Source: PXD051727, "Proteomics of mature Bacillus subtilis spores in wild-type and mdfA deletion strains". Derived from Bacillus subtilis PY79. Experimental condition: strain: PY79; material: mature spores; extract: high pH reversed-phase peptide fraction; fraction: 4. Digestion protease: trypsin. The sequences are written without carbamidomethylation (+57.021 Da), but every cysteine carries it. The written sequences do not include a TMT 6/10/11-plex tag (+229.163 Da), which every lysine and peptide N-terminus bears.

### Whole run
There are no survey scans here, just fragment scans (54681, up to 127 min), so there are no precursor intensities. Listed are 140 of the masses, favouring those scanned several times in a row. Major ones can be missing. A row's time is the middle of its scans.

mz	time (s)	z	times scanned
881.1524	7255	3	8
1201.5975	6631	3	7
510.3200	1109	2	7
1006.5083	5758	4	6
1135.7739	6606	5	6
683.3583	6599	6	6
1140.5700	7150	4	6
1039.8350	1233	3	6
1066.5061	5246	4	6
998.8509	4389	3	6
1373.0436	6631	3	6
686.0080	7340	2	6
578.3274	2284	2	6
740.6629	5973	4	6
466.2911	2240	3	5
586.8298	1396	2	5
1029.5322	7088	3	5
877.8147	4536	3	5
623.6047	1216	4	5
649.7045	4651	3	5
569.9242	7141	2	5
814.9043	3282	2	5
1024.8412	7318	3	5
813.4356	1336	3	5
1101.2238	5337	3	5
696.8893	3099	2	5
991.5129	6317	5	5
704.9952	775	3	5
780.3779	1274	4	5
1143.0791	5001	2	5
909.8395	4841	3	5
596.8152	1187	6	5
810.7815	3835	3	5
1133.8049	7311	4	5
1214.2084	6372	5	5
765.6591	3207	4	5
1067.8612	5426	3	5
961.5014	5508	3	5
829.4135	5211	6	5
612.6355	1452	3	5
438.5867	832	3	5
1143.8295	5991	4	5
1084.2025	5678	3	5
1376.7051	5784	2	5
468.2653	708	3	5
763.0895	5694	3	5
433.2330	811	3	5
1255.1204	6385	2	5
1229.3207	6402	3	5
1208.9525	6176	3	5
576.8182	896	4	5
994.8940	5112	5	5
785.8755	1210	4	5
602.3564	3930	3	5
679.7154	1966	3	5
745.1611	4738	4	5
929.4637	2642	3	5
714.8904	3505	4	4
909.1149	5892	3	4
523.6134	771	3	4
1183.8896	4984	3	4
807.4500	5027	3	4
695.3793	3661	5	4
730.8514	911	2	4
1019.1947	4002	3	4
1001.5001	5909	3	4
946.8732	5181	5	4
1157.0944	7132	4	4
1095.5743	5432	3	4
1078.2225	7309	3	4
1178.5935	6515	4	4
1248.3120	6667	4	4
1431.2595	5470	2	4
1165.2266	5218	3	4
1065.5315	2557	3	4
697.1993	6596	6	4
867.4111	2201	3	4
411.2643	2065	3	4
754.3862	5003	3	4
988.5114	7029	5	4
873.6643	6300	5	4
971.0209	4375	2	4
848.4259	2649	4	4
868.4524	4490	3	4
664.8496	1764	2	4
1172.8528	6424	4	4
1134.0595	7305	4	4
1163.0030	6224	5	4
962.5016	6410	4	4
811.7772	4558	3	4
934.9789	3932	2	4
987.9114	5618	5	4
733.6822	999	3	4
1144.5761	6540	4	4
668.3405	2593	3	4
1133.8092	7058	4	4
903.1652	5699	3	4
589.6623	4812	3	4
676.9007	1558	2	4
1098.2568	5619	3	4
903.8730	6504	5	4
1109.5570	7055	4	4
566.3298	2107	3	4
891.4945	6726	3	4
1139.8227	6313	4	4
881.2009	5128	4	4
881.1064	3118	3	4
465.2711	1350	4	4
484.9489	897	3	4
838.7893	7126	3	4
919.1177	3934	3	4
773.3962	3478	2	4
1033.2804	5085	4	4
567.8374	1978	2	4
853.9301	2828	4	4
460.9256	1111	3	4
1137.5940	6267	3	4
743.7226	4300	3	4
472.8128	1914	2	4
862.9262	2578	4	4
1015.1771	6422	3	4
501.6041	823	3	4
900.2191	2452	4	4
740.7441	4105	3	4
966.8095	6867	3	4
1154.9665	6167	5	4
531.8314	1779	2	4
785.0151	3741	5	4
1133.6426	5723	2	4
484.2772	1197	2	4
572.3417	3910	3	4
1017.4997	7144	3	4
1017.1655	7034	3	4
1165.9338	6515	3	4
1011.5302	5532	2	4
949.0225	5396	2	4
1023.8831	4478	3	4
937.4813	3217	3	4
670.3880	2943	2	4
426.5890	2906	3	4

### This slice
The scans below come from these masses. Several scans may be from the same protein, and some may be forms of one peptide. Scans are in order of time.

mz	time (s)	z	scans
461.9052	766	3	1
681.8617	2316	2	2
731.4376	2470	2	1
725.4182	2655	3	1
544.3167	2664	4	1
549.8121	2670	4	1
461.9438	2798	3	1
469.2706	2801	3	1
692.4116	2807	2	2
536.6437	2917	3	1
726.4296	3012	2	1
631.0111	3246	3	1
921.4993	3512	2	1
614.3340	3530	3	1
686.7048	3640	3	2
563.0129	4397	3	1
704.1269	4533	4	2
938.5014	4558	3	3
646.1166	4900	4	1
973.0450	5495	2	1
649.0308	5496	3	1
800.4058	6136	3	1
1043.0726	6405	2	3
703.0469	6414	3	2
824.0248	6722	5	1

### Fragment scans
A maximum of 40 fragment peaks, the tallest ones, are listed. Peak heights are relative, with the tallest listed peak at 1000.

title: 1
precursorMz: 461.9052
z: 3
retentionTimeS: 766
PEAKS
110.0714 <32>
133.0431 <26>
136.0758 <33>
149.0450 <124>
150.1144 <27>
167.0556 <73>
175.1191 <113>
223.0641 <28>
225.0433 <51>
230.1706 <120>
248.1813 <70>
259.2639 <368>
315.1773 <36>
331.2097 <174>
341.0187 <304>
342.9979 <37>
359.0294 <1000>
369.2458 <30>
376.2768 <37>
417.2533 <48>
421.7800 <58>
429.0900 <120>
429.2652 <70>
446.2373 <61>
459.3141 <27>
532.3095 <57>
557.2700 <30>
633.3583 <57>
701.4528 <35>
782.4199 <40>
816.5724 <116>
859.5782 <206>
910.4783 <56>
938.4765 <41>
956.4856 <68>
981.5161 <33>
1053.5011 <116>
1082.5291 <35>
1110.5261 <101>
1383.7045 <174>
Best hit: RYTCQN[+0.9840]GVR
Posterior probability: 99%
Protein: Uncharacterized zinc protease YmxG (ymxG, Q04805)
Ions assigned: 133.04 imm. C(cam), 136.08 imm. Y, 175.12 y1+, 230.17 whole tag, 331.21 y3+, 446.24 y4+, 532.31 b2-NH3+, 557.27 y5-NH3+, 633.36 b3-NH3+, 910.48 a5+, 938.48 b5+, 1053.50 b6+, 1082.53 a7+, 1110.53 b7+, 1383.70 p+

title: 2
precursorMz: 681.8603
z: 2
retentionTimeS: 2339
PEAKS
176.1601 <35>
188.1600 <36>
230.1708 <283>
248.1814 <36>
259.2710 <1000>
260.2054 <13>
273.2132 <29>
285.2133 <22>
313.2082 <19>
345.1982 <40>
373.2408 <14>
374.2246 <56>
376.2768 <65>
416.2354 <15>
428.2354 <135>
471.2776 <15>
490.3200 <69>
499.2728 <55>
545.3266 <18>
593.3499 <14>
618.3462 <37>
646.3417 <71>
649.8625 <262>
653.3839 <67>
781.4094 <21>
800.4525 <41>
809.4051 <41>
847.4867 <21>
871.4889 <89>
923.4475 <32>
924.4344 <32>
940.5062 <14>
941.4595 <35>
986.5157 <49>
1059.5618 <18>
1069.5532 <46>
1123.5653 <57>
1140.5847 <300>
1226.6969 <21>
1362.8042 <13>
Best hit: M[+15.9949]N[+0.9840]AFYNK
Posterior probability: 90%
Protein: Putative tRNA-binding protein YtpR (ytpR, O34943)
Ions assigned: 230.17 whole tag, 376.28 y1+, 428.24 b2-CH4SO+, 490.32 y2+, 499.27 b3-CH4SO+, 646.34 b4-CH4SO+, 649.86 p-CH4SO++, 653.38 y3+, 800.45 y4+, 809.41 b5-CH4SO+, 871.49 y5+, 923.45 b6-CH4SO+, 986.52 y6+

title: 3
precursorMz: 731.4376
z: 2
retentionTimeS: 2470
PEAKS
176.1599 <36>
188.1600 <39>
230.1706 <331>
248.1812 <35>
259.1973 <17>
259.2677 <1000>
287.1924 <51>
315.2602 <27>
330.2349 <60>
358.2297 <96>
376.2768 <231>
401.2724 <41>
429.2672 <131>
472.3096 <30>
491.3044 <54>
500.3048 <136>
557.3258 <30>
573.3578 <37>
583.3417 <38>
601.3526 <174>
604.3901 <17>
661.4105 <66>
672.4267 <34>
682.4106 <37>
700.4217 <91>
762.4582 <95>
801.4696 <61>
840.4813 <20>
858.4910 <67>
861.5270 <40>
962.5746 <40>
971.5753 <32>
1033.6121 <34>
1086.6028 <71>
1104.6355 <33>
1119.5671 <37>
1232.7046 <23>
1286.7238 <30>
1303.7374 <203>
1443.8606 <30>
Best hit: GAAATVTGIDK
Posterior probability: 99%
Protein: Probable glucose-1-phosphate cytidylyltransferase (yfnH, O06486)
Ions assigned: 230.17 whole tag, 259.20 a1+, 287.19 b1+, 330.23 a2+, 358.23 b2+, 376.28 y1+, 401.27 a3+, 429.27 b3+, 472.31 a4+, 491.30 y2+, 500.30 b4+, 573.36 a5+, 583.34 b5-H2O+, 601.35 b5+, 604.39 y3+, 661.41 y4+, 672.43 a6+, 682.41 b6-H2O+, 700.42 b6+, 762.46 y5+, 801.47 b7+, 840.48 b8-H2O+, 858.49 b8+, 861.53 y6+, 962.57 y7+, 971.58 b9+, 1033.61 y8+, 1086.60 b10+

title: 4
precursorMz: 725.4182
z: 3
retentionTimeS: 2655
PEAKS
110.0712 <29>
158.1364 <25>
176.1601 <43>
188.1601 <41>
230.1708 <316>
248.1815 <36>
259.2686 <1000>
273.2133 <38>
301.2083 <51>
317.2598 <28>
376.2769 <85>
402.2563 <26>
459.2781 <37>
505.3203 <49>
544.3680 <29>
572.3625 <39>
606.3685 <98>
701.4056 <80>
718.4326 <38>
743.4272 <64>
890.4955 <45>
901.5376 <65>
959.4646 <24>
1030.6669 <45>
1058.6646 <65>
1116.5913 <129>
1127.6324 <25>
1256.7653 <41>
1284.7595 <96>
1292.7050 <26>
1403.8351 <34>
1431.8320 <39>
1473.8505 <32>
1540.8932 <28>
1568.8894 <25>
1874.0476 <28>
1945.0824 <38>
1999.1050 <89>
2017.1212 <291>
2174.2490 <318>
Best hit: ATGLEKPEFHTEK
Posterior probability: 99%
Protein: Uncharacterized zinc protease YmxG (ymxG, Q04805)
Ions assigned: 110.07 imm. H, 230.17 whole tag, 273.21 a1+, 301.21 b1+, 376.28 y1+, 402.26 b2+, 459.28 b3+, 505.32 y2+, 544.37 a4+, 572.36 b4+, 606.37 y3+, 701.41 b5+, 743.43 y4+, 890.50 y5+, 1030.67 a6+, 1058.66 b6+, 1116.59 y7+, 1256.77 a8+, 1284.76 b8+, 1403.84 a9+, 1431.83 b9+, 1473.85 y8+, 1540.89 a10+, 1568.89 b10+, 1874.05 y12+, 2174.25 p+

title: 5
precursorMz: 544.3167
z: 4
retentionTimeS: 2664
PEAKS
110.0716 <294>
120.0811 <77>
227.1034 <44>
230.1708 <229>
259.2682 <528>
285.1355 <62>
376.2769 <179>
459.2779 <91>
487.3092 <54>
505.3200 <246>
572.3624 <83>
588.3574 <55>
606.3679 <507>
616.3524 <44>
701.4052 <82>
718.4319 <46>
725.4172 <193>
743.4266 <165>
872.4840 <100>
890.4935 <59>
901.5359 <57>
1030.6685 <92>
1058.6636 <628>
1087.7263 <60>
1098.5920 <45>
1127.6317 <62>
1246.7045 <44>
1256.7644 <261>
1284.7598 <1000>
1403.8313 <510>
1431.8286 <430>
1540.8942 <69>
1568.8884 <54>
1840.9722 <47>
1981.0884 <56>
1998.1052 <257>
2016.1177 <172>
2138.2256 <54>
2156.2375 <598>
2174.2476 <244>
The same neutral mass as scan 4, at another charge and at about the same time. Shared peaks include that scan's b8+, b9+, b10+, y1+, y2+, y3+, y4+ and y5+.
Best hit: ATGLEKPEFHTEK
Posterior probability: 99%
Protein: Uncharacterized zinc protease YmxG (ymxG, Q04805)
Ions assigned: 110.07 imm. H, 120.08 imm. F, 227.10 int PE, 230.17 whole tag, 285.14 int FH, 376.28 y1+, 459.28 b3+, 487.31 y2-H2O+, 505.32 y2+, 572.36 b4+, 588.36 y3-H2O+, 606.37 y3+, 701.41 b5+, 725.42 y4-H2O+, 743.43 y4+, 872.48 y5-H2O+, 890.49 y5+, 1030.67 a6+, 1058.66 b6+, 1256.76 a8+, 1284.76 b8+, 1403.83 a9+, 1431.83 b9+, 1540.89 a10+, 1568.89 b10+, 2174.25 p+

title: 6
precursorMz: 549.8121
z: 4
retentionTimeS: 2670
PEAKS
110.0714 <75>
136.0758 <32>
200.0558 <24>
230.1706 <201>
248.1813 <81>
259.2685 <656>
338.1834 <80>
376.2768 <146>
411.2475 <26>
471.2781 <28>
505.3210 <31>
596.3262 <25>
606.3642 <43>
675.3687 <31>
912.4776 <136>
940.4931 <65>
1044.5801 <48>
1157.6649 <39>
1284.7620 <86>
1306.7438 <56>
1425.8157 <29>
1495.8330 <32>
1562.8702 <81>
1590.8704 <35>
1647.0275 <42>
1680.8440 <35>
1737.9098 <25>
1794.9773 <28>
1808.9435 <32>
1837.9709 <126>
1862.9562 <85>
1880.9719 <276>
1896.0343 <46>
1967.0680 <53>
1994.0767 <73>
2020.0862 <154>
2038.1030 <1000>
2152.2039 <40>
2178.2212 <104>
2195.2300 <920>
Best hit: ATGLEKPEFHTEK with a sodium ion in place of a proton (+21.982 Da); the site is not settled
Posterior probability: 40%
Protein: Uncharacterized zinc protease YmxG (ymxG, Q04805), if the peptide is right
Ions assigned: 110.07 imm. H, 230.17 whole tag, 376.28 y1+, 505.32 y2+, 606.36 y3+, 1306.74 b8+, 1495.83 y8+, 1562.87 a10+, 1590.87 b10+, 1794.98 y11+, 1896.03 y12+

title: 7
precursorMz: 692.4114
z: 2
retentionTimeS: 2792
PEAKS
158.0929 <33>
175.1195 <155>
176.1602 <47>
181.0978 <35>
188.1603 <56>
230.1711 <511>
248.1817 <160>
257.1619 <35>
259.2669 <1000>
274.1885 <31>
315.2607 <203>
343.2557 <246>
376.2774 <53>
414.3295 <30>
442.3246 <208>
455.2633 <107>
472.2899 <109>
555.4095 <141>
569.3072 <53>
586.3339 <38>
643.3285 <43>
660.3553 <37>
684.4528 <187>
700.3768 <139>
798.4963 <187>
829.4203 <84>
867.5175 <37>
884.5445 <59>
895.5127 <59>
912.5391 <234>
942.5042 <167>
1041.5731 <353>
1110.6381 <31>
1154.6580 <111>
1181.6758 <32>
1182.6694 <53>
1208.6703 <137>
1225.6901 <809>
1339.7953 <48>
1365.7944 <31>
Best hit: IVLENNPTVR
Posterior probability: 99%
Protein: Uncharacterized zinc protease YmxG (ymxG, Q04805)
Ions assigned: 158.09 y1-NH3+, 175.12 y1+, 230.17 whole tag, 257.16 y2-NH3+, 274.19 y2+, 315.26 a1+, 343.26 b1+, 414.33 a2+, 442.32 b2+, 455.26 y4-NH3+, 472.29 y4+, 555.41 b3+, 569.31 y5-NH3+, 586.33 y5+, 684.45 b4+, 700.38 y6+, 798.50 b5+, 829.42 y7+, 884.54 a6+, 895.51 b6-NH3+, 912.54 b6+, 942.50 y8+, 1041.57 y9+, 1110.64 b8+

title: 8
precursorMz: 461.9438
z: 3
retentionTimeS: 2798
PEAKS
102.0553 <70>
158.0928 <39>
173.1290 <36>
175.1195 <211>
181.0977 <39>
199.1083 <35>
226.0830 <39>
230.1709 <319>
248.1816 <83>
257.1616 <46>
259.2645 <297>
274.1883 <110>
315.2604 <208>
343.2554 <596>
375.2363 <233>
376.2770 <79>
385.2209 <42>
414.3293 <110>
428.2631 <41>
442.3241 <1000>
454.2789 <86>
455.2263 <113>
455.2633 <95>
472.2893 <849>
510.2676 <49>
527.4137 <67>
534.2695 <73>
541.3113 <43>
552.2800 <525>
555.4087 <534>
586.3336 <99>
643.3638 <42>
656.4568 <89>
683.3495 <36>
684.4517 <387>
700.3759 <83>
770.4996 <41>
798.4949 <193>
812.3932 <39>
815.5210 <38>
The same neutral mass as scan 7, at another charge and at about the same time. Shared peaks include scan 7's b3+, b4+, b5+, y1+, y2+, y4+, y5+ and y6+.
Best hit: IVLENNPTVR
Posterior probability: 99%
Protein: Uncharacterized zinc protease YmxG (ymxG, Q04805)
Ions assigned: 102.06 imm. E, 158.09 y1-NH3+, 175.12 y1+, 181.10 int PT-H2O, 199.11 int PT, 230.17 whole tag, 257.16 y2-NH3+, 274.19 y2+, 315.26 a1+, 343.26 b1+, 375.24 y3+, 414.33 a2+, 442.32 b2+, 454.28 y4-H2O+, 455.26 y4-NH3+, 472.29 y4+, 527.41 a3+, 555.41 b3+, 586.33 y5+, 656.46 a4+, 683.35 y6-NH3+, 684.45 b4+, 700.38 y6+, 770.50 a5+, 798.49 b5+, 812.39 y7-NH3+

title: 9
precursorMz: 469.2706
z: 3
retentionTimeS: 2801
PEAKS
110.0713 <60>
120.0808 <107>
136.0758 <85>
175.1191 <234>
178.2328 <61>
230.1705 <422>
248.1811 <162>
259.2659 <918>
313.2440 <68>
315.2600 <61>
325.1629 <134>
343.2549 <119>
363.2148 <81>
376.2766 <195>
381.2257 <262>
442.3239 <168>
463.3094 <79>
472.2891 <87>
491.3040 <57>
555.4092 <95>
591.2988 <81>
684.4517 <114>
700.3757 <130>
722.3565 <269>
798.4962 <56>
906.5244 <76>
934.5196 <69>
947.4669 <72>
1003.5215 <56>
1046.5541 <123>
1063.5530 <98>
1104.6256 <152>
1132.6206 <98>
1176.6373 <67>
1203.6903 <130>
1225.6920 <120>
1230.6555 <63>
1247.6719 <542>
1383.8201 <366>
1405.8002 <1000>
Best hit: unidentified

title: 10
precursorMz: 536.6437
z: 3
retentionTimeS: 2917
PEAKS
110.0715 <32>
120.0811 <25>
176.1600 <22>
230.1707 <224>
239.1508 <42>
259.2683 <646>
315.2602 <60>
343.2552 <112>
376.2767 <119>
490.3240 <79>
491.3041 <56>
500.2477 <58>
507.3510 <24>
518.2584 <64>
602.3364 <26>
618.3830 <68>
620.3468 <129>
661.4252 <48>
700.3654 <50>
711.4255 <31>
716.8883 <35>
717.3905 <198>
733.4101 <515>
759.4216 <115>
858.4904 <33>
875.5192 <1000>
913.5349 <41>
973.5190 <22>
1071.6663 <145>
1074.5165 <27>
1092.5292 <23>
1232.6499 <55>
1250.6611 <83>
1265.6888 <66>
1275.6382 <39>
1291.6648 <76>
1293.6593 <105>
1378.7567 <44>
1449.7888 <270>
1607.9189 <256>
Best hit: LFQDVREDK
Posterior probability: 99%
Protein: Uncharacterized zinc protease YmxG (ymxG, Q04805)
Ions assigned: 120.08 imm. F, 230.17 whole tag, 315.26 a1+, 343.26 b1+, 376.28 y1+, 490.32 b2+, 491.30 y2+, 500.25 int DVRE, 602.34 y3-H2O+, 618.38 b3+, 620.35 y3+, 733.41 b4+, 759.42 y4-NH3+, 858.49 y5-NH3+, 875.52 y5+, 973.52 y6-NH3+, 1232.65 b8+, 1607.92 p+

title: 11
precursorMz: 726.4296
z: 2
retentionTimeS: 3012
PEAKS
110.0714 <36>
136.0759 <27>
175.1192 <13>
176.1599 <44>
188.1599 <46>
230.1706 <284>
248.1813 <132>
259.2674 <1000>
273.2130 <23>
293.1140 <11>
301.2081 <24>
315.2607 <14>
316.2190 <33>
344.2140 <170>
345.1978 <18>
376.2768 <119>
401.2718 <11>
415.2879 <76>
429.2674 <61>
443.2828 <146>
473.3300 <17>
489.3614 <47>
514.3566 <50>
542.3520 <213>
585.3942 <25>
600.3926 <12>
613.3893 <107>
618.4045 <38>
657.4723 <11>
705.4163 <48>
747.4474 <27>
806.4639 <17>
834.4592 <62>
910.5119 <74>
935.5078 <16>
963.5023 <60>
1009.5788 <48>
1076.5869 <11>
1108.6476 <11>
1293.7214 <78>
Best hit: NVVYEEIK
Posterior probability: 99%
Protein: Uncharacterized zinc protease YmxG (ymxG, Q04805)
Ions assigned: 136.08 imm. Y, 230.17 whole tag, 316.22 a1+, 344.21 b1+, 376.28 y1+, 415.29 a2+, 443.28 b2+, 489.36 y2+, 514.36 a3+, 542.35 b3+, 600.39 y3-H2O+, 618.40 y3+, 705.42 b4+, 747.45 y4+, 806.46 a5+, 834.46 b5+, 910.51 y5+, 935.51 a6+, 963.50 b6+, 1009.58 y6+, 1076.59 b7+, 1108.65 y7+

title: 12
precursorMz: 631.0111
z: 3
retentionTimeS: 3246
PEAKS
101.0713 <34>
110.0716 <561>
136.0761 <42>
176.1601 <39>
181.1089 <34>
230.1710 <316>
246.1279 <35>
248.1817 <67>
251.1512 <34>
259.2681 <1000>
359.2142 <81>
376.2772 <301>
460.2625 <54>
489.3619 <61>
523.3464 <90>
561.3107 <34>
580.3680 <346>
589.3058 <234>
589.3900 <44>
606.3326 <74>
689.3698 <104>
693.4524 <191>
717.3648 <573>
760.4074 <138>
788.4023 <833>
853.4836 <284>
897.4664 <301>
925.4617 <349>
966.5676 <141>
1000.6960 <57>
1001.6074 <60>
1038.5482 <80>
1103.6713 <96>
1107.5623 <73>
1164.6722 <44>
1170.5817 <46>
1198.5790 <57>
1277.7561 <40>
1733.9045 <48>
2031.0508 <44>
Best hit: ETEQAHLCLGFK
Posterior probability: 99%
Protein: Uncharacterized zinc protease YmxG (ymxG, Q04805)
Ions assigned: 101.07 imm. Q, 110.07 imm. H, 230.17 whole tag, 251.15 int HL, 359.21 b1+, 376.28 y1+, 460.26 b2+, 523.35 y2+, 561.31 a3+, 580.37 y3+, 589.31 b3+, 689.37 a4+, 693.45 y4+, 717.36 b4+, 760.41 a5+, 788.40 b5+, 853.48 y5+, 897.47 a6+, 925.46 b6+, 966.57 y6+, 1038.55 b7+, 1170.58 a8+, 1198.58 b8+

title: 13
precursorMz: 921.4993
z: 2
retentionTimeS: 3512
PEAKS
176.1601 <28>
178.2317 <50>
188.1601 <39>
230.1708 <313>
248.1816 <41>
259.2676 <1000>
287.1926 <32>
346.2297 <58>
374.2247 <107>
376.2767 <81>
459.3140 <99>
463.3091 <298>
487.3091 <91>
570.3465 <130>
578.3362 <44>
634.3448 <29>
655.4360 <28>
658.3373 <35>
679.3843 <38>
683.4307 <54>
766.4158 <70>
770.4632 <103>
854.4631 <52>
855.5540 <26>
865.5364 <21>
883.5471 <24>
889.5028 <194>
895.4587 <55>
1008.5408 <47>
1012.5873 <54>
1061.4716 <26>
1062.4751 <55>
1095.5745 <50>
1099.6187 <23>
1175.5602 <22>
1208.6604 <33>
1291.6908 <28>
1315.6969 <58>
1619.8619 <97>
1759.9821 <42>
Best hit: GSLM[+15.9949]LSLESTN[+0.9840]SK
Posterior probability: 99%
Protein: Uncharacterized zinc protease YmxG (ymxG, Q04805)
Ions assigned: 230.17 whole tag, 287.19 b1+, 346.23 a2+, 374.22 b2+, 376.28 y1+, 459.31 a3+, 463.31 y2+, 487.31 b3+, 570.35 b4-CH4SO+, 578.34 y3+, 634.34 b4+, 679.38 y4+, 683.43 b5-CH4SO+, 766.42 y5+, 770.46 b6-CH4SO+, 883.55 b7-CH4SO+, 889.50 p-CH4SO++, 895.46 y6+, 1008.54 y7+, 1012.59 b8-CH4SO+, 1095.57 y8+, 1099.62 b9-CH4SO+, 1208.66 y9+, 1291.69 y10-CH4SO+, 1315.70 b11-CH4SO+

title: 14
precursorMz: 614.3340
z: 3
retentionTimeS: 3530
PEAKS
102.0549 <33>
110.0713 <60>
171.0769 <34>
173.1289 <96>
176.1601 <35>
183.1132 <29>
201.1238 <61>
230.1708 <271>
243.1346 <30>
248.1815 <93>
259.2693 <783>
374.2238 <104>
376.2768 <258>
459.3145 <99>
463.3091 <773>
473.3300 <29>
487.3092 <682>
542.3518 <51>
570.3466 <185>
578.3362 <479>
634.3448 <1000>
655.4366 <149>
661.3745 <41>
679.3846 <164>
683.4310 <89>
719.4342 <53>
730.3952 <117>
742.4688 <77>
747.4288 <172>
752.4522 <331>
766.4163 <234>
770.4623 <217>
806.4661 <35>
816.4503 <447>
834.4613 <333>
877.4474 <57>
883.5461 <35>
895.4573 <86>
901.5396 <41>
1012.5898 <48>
Relative to scan 13, this peptide measures about 1.00 Da lighter. Recurring here: that scan's b2+, b3+, b4+, y1+ and y2+.
Best hit: GSLM[+15.9949]LSLESTNSK
Posterior probability: 90%
Protein: Uncharacterized zinc protease YmxG (ymxG, Q04805)
Ions assigned: 102.05 imm. E, 173.13 int SL-CO, 183.11 int SL-H2O, 201.12 int SL, 230.17 whole tag, 243.13 int LE, 374.22 b2+, 376.28 y1+, 459.31 a3+, 463.31 y2+, 487.31 b3+, 570.35 b4-CH4SO+, 634.34 b4+, 661.37 y4-NH3+, 683.43 b5-CH4SO+, 719.43 a5+, 747.43 b5+, 770.46 b6-CH4SO+, 806.47 a6+, 816.45 b6-H2O+, 834.46 b6+, 877.45 y6-NH3+, 883.55 b7-CH4SO+, 1012.59 b8-CH4SO+

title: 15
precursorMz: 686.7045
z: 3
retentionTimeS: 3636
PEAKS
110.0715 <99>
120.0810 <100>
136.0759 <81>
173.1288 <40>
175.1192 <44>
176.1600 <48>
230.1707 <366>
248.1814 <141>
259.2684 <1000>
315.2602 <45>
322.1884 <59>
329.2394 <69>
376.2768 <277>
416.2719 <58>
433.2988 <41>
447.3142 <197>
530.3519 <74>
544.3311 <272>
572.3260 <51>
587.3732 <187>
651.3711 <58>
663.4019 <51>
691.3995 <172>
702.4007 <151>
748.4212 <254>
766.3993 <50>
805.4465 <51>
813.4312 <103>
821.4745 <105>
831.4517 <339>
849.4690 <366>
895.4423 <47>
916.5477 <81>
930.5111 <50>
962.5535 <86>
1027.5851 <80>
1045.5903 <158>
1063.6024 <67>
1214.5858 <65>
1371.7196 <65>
Best hit: VSQFGTLTVEDGM[+15.9949]AK as its M+1 isotope
Posterior probability: 99%
Protein: Probable glucose-1-phosphate cytidylyltransferase (yfnH, O06486)
Ions assigned: 120.08 imm. F, 230.17 whole tag, 329.24 b1+, 376.28 y1+, 416.27 b2+, 447.31 y2+, 530.35 y3-CH4SO+, 544.33 b3+, 587.37 y4-CH4SO+, 651.37 y4+, 663.40 a4+, 691.40 b4+, 702.40 y5-CH4SO+, 748.42 b5+, 766.40 y5+, 821.47 a6+, 831.45 b6-H2O+, 849.47 b6+, 895.44 y6+, 930.51 y7-CH4SO+, 962.55 b7+, 1045.59 b8-H2O+, 1063.60 b8+

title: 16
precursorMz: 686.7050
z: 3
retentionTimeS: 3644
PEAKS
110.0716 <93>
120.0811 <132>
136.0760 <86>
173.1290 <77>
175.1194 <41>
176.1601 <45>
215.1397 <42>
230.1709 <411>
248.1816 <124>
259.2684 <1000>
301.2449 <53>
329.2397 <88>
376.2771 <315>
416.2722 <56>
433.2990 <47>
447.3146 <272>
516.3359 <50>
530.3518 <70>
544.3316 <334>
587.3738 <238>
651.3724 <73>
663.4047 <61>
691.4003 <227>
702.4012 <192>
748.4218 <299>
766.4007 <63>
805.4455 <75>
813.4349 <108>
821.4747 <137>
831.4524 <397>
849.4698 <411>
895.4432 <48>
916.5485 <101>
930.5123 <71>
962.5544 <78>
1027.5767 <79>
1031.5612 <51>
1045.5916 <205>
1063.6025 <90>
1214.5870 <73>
Best hit: VSQFGTLTVEDGM[+15.9949]AK as its M+1 isotope
Posterior probability: 99%
Protein: Probable glucose-1-phosphate cytidylyltransferase (yfnH, O06486)
Ions assigned: 120.08 imm. F, 215.14 int TL, 230.17 whole tag, 301.24 a1+, 329.24 b1+, 376.28 y1+, 416.27 b2+, 447.31 y2+, 516.34 a3+, 530.35 y3-CH4SO+, 544.33 b3+, 587.37 y4-CH4SO+, 651.37 y4+, 663.40 a4+, 691.40 b4+, 702.40 y5-CH4SO+, 748.42 b5+, 766.40 y5+, 821.47 a6+, 831.45 b6-H2O+, 849.47 b6+, 895.44 y6+, 930.51 y7-CH4SO+, 962.55 b7+, 1031.56 y8-CH4SO+, 1045.59 b8-H2O+, 1063.60 b8+

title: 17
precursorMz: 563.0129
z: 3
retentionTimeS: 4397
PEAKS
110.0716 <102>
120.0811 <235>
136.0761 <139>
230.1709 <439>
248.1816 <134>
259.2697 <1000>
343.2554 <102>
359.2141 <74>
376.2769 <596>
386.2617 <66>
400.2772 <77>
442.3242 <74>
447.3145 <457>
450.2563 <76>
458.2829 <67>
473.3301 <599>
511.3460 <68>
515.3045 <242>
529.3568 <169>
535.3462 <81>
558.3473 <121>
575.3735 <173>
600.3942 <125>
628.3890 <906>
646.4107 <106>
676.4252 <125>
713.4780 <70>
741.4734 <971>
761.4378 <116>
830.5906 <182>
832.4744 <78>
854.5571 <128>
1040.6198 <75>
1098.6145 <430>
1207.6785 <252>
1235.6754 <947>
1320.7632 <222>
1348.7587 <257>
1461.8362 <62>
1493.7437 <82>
Best hit: EVGLLLADAQAK as its M+1 isotope
Posterior probability: 99%
Protein: Signal transduction histidine-protein kinase/phosphatase DegS (degS, P13799)
Ions assigned: 230.17 whole tag, 359.21 b1+, 376.28 y1+, 447.31 y2+, 458.28 b2+, 515.30 b3+, 558.35 y3-NH3+, 575.37 y3+, 600.39 a4+, 628.39 b4+, 646.41 y4+, 713.48 a5+, 741.47 b5+, 761.44 y5+, 832.47 y6+, 854.56 b6+, 1040.62 b8+

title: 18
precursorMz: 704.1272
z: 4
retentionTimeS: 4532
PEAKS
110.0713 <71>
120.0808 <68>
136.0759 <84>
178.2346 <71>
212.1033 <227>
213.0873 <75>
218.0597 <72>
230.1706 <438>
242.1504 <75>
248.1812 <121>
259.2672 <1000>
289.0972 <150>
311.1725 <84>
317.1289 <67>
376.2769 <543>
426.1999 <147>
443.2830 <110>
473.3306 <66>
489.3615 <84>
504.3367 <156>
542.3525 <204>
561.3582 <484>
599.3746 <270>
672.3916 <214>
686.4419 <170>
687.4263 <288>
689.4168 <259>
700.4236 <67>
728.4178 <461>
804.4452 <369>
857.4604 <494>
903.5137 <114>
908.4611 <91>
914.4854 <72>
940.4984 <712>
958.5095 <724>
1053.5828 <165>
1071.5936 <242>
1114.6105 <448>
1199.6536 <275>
Best hit: VNVGEETLQIVCGAPNVDQGQK
Posterior probability: 99%
Protein: Putative tRNA-binding protein YtpR (ytpR, O34943)
Ions assigned: 212.10 int PN, 218.06 int CG, 230.17 whole tag, 242.15 int LQ, 289.10 int CGA, 311.17 int PNV, 317.13 int VCG, 376.28 y1+, 426.20 int PNVD, 443.28 b2+, 504.34 y2+, 542.35 b3+, 561.36 y3+, 599.37 b4+, 672.39 y4-NH3+, 689.42 y4+, 700.42 a5+, 728.42 b5+, 804.45 y5+, 857.46 b6+, 903.51 y6+, 940.50 b7-H2O+, 958.51 b7+, 1053.58 b8-H2O+, 1071.59 b8+, 1114.61 y8+, 1199.65 b9+

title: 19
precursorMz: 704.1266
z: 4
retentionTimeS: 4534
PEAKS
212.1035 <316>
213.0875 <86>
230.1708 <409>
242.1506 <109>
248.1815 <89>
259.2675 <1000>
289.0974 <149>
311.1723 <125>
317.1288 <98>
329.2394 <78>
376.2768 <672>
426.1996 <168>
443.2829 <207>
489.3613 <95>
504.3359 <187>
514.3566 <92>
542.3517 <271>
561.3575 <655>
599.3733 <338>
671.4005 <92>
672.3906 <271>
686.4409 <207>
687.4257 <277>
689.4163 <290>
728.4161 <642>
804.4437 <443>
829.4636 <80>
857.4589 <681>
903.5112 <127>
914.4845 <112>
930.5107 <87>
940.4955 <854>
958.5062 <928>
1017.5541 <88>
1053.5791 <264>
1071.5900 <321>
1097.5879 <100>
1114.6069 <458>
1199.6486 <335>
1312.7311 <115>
Same precursor as scan 18 and at about the same time. Shared peaks include that scan's b9+, y1+, y2+, y3+, y4+, y5+, y6+ and y8+.
Best hit: VNVGEETLQIVCGAPNVDQGQK
Posterior probability: 99%
Protein: Putative tRNA-binding protein YtpR (ytpR, O34943)
Ions assigned: 212.10 int PN, 230.17 whole tag, 242.15 int LQ, 289.10 int CGA, 311.17 int PNV, 317.13 int VCG, 329.24 b1+, 376.28 y1+, 426.20 int PNVD, 443.28 b2+, 504.34 y2+, 514.36 a3+, 542.35 b3+, 561.36 y3+, 599.37 b4+, 672.39 y4-NH3+, 689.42 y4+, 728.42 b5+, 804.44 y5+, 829.46 a6+, 857.46 b6+, 903.51 y6+, 930.51 a7+, 940.50 b7-H2O+, 958.51 b7+, 1017.55 y7+, 1053.58 b8-H2O+, 1071.59 b8+, 1097.59 y8-NH3+, 1114.61 y8+, 1199.65 b9+, 1312.73 b10+

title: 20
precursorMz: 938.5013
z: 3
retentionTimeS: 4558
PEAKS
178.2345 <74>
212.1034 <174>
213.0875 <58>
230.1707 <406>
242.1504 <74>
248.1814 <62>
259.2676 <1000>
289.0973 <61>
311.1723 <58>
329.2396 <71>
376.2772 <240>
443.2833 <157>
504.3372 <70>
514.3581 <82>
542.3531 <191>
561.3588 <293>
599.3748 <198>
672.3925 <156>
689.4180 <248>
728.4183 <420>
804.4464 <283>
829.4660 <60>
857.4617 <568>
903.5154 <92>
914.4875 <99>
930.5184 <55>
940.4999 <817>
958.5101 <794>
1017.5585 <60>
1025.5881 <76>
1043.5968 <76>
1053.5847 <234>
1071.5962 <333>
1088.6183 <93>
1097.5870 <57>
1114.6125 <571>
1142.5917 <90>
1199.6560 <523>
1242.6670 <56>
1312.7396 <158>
Same neutral mass as scan 18, in a different charge state and at about the same time. The peaks in common include scan 18's b9+, y1+, y2+, y3+, y4+, y5+, y6+ and y8+.
Best hit: VNVGEETLQIVCGAPNVDQGQK
Posterior probability: 99%
Protein: Putative tRNA-binding protein YtpR (ytpR, O34943)
Ions assigned: 212.10 int PN, 230.17 whole tag, 242.15 int LQ, 289.10 int CGA, 311.17 int PNV, 329.24 b1+, 376.28 y1+, 443.28 b2+, 504.34 y2+, 514.36 a3+, 542.35 b3+, 561.36 y3+, 599.37 b4+, 672.39 y4-NH3+, 689.42 y4+, 728.42 b5+, 804.45 y5+, 829.47 a6+, 857.46 b6+, 903.52 y6+, 930.52 a7+, 940.50 b7-H2O+, 958.51 b7+, 1017.56 y7+, 1043.60 a8+, 1053.58 b8-H2O+, 1071.60 b8+, 1097.59 y8-NH3+, 1114.61 y8+, 1199.66 b9+, 1242.67 y10+, 1312.74 b10+

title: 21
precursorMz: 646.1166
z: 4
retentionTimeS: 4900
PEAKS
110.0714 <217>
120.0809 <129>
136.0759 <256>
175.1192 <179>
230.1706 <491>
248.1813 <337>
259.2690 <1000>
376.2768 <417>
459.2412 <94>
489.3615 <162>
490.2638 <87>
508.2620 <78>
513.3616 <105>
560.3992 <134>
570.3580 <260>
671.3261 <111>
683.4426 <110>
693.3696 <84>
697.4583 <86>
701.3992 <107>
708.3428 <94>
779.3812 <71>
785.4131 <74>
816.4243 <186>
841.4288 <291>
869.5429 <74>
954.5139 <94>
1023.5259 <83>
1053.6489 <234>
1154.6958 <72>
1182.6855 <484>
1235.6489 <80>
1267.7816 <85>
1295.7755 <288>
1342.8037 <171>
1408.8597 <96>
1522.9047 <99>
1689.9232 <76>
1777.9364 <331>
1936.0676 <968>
Best hit: HKTLDEIINELN[+0.9840]AVNLER as its M+1 isotope
Posterior probability: 65%
Protein: Uncharacterized zinc protease YmxG (ymxG, Q04805), if the peptide is right
Ions assigned: 110.07 imm. H, 175.12 y1+, 230.17 whole tag, 701.40 y6+, 816.42 y7+, 1053.65 b5+, 1154.70 a6+, 1182.69 b6+, 1267.78 a7+, 1295.78 b7+, 1408.86 b8+, 1522.90 b9+

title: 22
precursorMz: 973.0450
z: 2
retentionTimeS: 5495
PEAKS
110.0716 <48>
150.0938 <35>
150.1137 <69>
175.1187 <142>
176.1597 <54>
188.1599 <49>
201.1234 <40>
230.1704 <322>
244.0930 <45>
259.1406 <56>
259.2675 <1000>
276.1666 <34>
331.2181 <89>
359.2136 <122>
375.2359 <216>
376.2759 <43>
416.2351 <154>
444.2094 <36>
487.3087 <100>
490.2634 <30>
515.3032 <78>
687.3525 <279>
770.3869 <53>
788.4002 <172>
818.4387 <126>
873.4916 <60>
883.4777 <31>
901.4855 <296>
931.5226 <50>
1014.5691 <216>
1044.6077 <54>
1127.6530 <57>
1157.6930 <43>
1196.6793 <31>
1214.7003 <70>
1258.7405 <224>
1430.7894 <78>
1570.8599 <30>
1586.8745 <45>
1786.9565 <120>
Best hit: EGVGDTLLISLQDVTR
Posterior probability: 99%
Protein: Putative tRNA-binding protein YtpR (ytpR, O34943)
Ions assigned: 175.12 y1+, 201.12 int IS, 230.17 whole tag, 244.09 int QD, 259.14 y2-NH3+, 276.17 y2+, 331.22 a1+, 359.21 b1+, 375.24 y3+, 416.24 b2+, 444.21 int SLQD, 487.31 a3+, 490.26 y4+, 515.30 b3+, 687.35 b5+, 770.39 b6-H2O+, 788.40 b6+, 818.44 y7+, 873.49 a7+, 883.48 b7-H2O+, 901.49 b7+, 931.52 y8+, 1014.57 b8+, 1044.61 y9+, 1127.65 b9+, 1157.69 y10+, 1196.68 b10-H2O+, 1258.74 y11+, 1430.79 y13+, 1570.86 b13+, 1586.87 y15+

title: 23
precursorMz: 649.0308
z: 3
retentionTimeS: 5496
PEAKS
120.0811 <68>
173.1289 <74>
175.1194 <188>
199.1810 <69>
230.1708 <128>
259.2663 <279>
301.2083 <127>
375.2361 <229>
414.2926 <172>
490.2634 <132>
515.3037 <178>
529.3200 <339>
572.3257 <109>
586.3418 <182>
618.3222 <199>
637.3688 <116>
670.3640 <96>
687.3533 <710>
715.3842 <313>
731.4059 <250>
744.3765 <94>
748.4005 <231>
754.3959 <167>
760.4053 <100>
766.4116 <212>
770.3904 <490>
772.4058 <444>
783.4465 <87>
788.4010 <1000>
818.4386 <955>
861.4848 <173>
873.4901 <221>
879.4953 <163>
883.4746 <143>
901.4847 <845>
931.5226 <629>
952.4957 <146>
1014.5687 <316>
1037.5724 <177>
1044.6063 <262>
Same neutral mass as scan 22, at another charge and at about the same time. The peaks in common include scan 22's b7+, b8+, y1+, y3+, y4+, y7+, y8+ and y9+.
Best hit: EGVGDTLLISLQDVTR
Posterior probability: 99%
Protein: Putative tRNA-binding protein YtpR (ytpR, O34943)
Ions assigned: 175.12 y1+, 230.17 whole tag, 375.24 y3+, 490.26 y4+, 515.30 b3+, 572.33 b4+, 618.32 y5+, 687.35 b5+, 731.41 y6+, 760.41 a6+, 770.39 b6-H2O+, 788.40 b6+, 818.44 y7+, 873.49 a7+, 883.47 b7-H2O+, 901.48 b7+, 931.52 y8+, 1014.57 b8+, 1044.61 y9+

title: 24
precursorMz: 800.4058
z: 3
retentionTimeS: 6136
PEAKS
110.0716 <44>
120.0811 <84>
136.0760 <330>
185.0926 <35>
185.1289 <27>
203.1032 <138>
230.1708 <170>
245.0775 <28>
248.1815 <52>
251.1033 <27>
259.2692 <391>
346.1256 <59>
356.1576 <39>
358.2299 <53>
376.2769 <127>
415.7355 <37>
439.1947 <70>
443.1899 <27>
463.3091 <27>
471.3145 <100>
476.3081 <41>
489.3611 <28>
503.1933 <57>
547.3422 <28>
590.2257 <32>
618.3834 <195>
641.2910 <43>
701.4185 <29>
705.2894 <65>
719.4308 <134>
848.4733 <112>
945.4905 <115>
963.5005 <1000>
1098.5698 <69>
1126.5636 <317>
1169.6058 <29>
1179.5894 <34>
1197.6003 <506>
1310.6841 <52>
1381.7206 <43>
Best hit: QLFTEDYALALISPSGNM[+15.9949]PS
Posterior probability: 99%
Protein: Uncharacterized zinc protease YmxG (ymxG, Q04805)
Ions assigned: 120.08 imm. F, 136.08 imm. Y, 185.09 y2-H2O+, 185.13 int AL, 203.10 y2+, 230.17 whole tag, 245.08 int ED, 346.13 int TED, 356.16 int PSGN, 358.23 b1+, 471.31 b2+, 503.19 y5-H2O+, 590.23 y6-H2O+, 618.38 b3+, 641.29 y7-CH4SO+, 701.42 b4-H2O+, 705.29 y7+, 719.43 b4+, 848.47 b5+, 945.49 b6-H2O+, 963.50 b6+, 1098.57 a7+, 1126.56 b7+, 1169.61 a8+, 1179.59 b8-H2O+, 1197.60 b8+, 1310.68 b9+, 1381.72 b10+

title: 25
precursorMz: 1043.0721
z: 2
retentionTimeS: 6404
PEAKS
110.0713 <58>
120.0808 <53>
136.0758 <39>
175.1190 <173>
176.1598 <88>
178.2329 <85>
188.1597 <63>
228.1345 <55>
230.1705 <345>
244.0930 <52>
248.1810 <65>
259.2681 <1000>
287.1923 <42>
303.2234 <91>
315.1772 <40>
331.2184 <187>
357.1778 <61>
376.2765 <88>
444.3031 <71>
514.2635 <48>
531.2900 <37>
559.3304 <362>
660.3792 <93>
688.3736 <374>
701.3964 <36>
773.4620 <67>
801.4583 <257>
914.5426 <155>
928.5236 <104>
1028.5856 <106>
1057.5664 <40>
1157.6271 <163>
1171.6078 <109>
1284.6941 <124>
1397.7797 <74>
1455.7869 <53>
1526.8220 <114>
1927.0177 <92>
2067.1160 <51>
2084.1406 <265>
Best hit: TLDEIINELNAVNLER
Posterior probability: 99%
Protein: Uncharacterized zinc protease YmxG (ymxG, Q04805)
Ions assigned: 175.12 y1+, 228.13 int IN, 230.17 whole tag, 244.09 int NE, 303.22 a1+, 331.22 b1+, 357.18 int INE, 444.30 b2+, 514.26 y4-NH3+, 531.29 y4+, 559.33 b3+, 660.38 a4+, 688.37 b4+, 701.40 y6+, 773.46 a5+, 801.46 b5+, 914.54 b6+, 928.52 y8+, 1028.59 b7+, 1057.57 y9+, 1157.63 b8+, 1171.61 y10+, 1284.69 y11+, 1397.78 y12+, 1455.79 b11+, 1526.82 y13+

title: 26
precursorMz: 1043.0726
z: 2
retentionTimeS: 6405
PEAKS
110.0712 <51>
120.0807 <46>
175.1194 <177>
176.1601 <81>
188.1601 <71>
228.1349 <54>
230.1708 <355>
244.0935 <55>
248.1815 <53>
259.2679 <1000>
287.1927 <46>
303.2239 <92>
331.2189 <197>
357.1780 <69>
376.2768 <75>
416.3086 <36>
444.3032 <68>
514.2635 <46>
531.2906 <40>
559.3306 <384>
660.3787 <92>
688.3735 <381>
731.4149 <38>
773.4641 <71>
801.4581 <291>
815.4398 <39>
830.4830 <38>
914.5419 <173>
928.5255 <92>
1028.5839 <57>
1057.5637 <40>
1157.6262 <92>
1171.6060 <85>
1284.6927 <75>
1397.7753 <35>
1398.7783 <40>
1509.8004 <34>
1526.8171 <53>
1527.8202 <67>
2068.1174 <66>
The same precursor as scan 25 and at about the same time. Shared peaks include that scan's y1+, y4+, y8+, y9+, y10+, y11+, y12+ and y13+.
Best hit: TLDEIINELNAVNLER
Posterior probability: 99%
Protein: Uncharacterized zinc protease YmxG (ymxG, Q04805)
Ions assigned: 175.12 y1+, 228.13 int IN, 230.17 whole tag, 244.09 int NE, 303.22 a1+, 331.22 b1+, 357.18 int INE, 416.31 a2+, 444.30 b2+, 514.26 y4-NH3+, 531.29 y4+, 559.33 b3+, 660.38 a4+, 688.37 b4+, 773.46 a5+, 801.46 b5+, 815.44 y7+, 914.54 b6+, 928.53 y8+, 1028.58 b7+, 1057.56 y9+, 1157.63 b8+, 1171.61 y10+, 1284.69 y11+, 1397.78 y12+, 1398.78 y12+ M+1, 1509.80 y13-NH3+, 1526.82 y13+, 1527.82 y13+ M+1

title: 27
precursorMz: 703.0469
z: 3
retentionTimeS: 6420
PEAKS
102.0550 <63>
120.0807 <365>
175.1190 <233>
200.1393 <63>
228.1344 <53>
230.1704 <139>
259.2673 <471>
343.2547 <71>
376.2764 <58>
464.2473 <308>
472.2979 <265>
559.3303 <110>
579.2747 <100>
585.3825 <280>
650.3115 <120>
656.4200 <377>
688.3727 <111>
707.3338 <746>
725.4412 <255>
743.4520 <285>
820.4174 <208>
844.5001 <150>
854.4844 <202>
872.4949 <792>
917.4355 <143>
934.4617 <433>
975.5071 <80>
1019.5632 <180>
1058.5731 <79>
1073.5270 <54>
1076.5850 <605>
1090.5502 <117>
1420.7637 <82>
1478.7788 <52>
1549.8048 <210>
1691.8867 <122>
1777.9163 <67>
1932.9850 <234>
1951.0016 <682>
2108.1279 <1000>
Best hit: unidentified

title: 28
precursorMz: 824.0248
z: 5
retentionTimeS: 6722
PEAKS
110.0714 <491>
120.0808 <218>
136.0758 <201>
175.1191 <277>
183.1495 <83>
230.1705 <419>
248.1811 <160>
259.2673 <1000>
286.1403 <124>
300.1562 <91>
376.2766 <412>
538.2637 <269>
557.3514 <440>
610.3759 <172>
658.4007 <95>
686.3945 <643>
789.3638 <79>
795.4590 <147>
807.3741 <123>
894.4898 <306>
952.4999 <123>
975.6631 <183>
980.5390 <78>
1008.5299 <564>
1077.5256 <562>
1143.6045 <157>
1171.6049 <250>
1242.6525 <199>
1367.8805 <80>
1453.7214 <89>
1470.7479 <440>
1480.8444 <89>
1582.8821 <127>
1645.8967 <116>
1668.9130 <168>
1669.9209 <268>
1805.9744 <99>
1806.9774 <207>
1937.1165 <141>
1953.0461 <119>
Best hit: VLDEHANYALDVLADM[+15.9949]FFHSTFDEN[+0.9840]ELKK
Posterior probability: 55%
Other candidates: VLDEHANYALDVLADM[+15.9949]FFHSTFDENELKK as its M+1 isotope (prob. 30%)
Protein: Uncharacterized zinc protease YmxG (ymxG, Q04805)
Ions assigned, assuming the first: 110.07 imm. H, 120.08 imm. F, 136.08 imm. Y, 230.17 whole tag, 300.16 int ALD, 376.28 y1+, 557.35 b3+, 610.38 y6++, 658.40 a4+, 686.39 b4+, 894.49 b6+, 975.66 y4+, 980.54 a7+, 1008.53 b7+, 1143.60 a8+, 1171.60 b8+, 1242.65 b9+, 1453.72 b11-NH3+, 1470.75 b11+, 1582.88 y9+, 1669.92 y10+, 1806.98 y11+

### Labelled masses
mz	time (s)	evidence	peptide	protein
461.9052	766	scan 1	RYTCQN[+0.9840]GVR	ymxG
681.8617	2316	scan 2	M[+15.9949]N[+0.9840]AFYNK	ytpR
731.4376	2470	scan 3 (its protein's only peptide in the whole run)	GAAATVTGIDK	yfnH (rests on one peptide)
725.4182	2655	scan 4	ATGLEKPEFHTEK	ymxG
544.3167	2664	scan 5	ATGLEKPEFHTEK	ymxG
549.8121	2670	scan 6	ATGLEKPEFHTEK + a sodium ion in place of a proton (+21.982 Da) (site open) (only a guess)	ymxG, if the peptide is right
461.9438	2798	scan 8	IVLENNPTVR	ymxG
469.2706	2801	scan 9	not assigned	-
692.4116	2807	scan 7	IVLENNPTVR	ymxG
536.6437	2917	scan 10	LFQDVREDK	ymxG
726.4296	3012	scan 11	NVVYEEIK	ymxG
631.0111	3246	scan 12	ETEQAHLCLGFK	ymxG
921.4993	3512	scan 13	GSLM[+15.9949]LSLESTN[+0.9840]SK	ymxG
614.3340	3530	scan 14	GSLM[+15.9949]LSLESTNSK	ymxG
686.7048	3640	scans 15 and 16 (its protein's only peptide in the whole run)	VSQFGTLTVEDGM[+15.9949]AK as its M+1 isotope	yfnH (rests on one peptide)
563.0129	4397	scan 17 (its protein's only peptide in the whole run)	EVGLLLADAQAK as its M+1 isotope	degS (rests on one peptide)
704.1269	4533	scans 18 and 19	VNVGEETLQIVCGAPNVDQGQK	ytpR
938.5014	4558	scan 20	VNVGEETLQIVCGAPNVDQGQK	ytpR
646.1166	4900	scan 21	HKTLDEIINELN[+0.9840]AVNLER as its M+1 isotope (uncertain)	ymxG, if the peptide is right
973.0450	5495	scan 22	EGVGDTLLISLQDVTR	ytpR
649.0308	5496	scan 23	EGVGDTLLISLQDVTR	ytpR
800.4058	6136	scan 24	QLFTEDYALALISPSGNM[+15.9949]PS	ymxG
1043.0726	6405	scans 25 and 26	TLDEIINELNAVNLER	ymxG
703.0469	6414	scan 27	not assigned	-
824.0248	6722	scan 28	VLDEHANYALDVLADM[+15.9949]FFHSTFDEN[+0.9840]ELKK (uncertain)	ymxG

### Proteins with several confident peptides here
- Scans 1, 4, 5, 7, 8, 10, 11, 12, 13, 14, 24, 25, 26 and 28: 10 peptides of Uncharacterized zinc protease YmxG (ymxG, Q04805). These scans cover residues 4-22, 90-118, 121-128, 213-225, 231-242, 269-277, 340-352, 368-383 and 390-409 of its 409 residues. Scans 6 and 21 may belong here too.
- Scans 2, 18, 19, 20, 22 and 23: 3 peptides of Putative tRNA-binding protein YtpR (ytpR, O34943). These scans cover residues 1-23 and 118-139 of its 201 residues.
- Scans 3, 15 and 16: 2 peptides of Probable glucose-1-phosphate cytidylyltransferase (yfnH, O06486). These scans cover residues 145-170 of its 254 residues.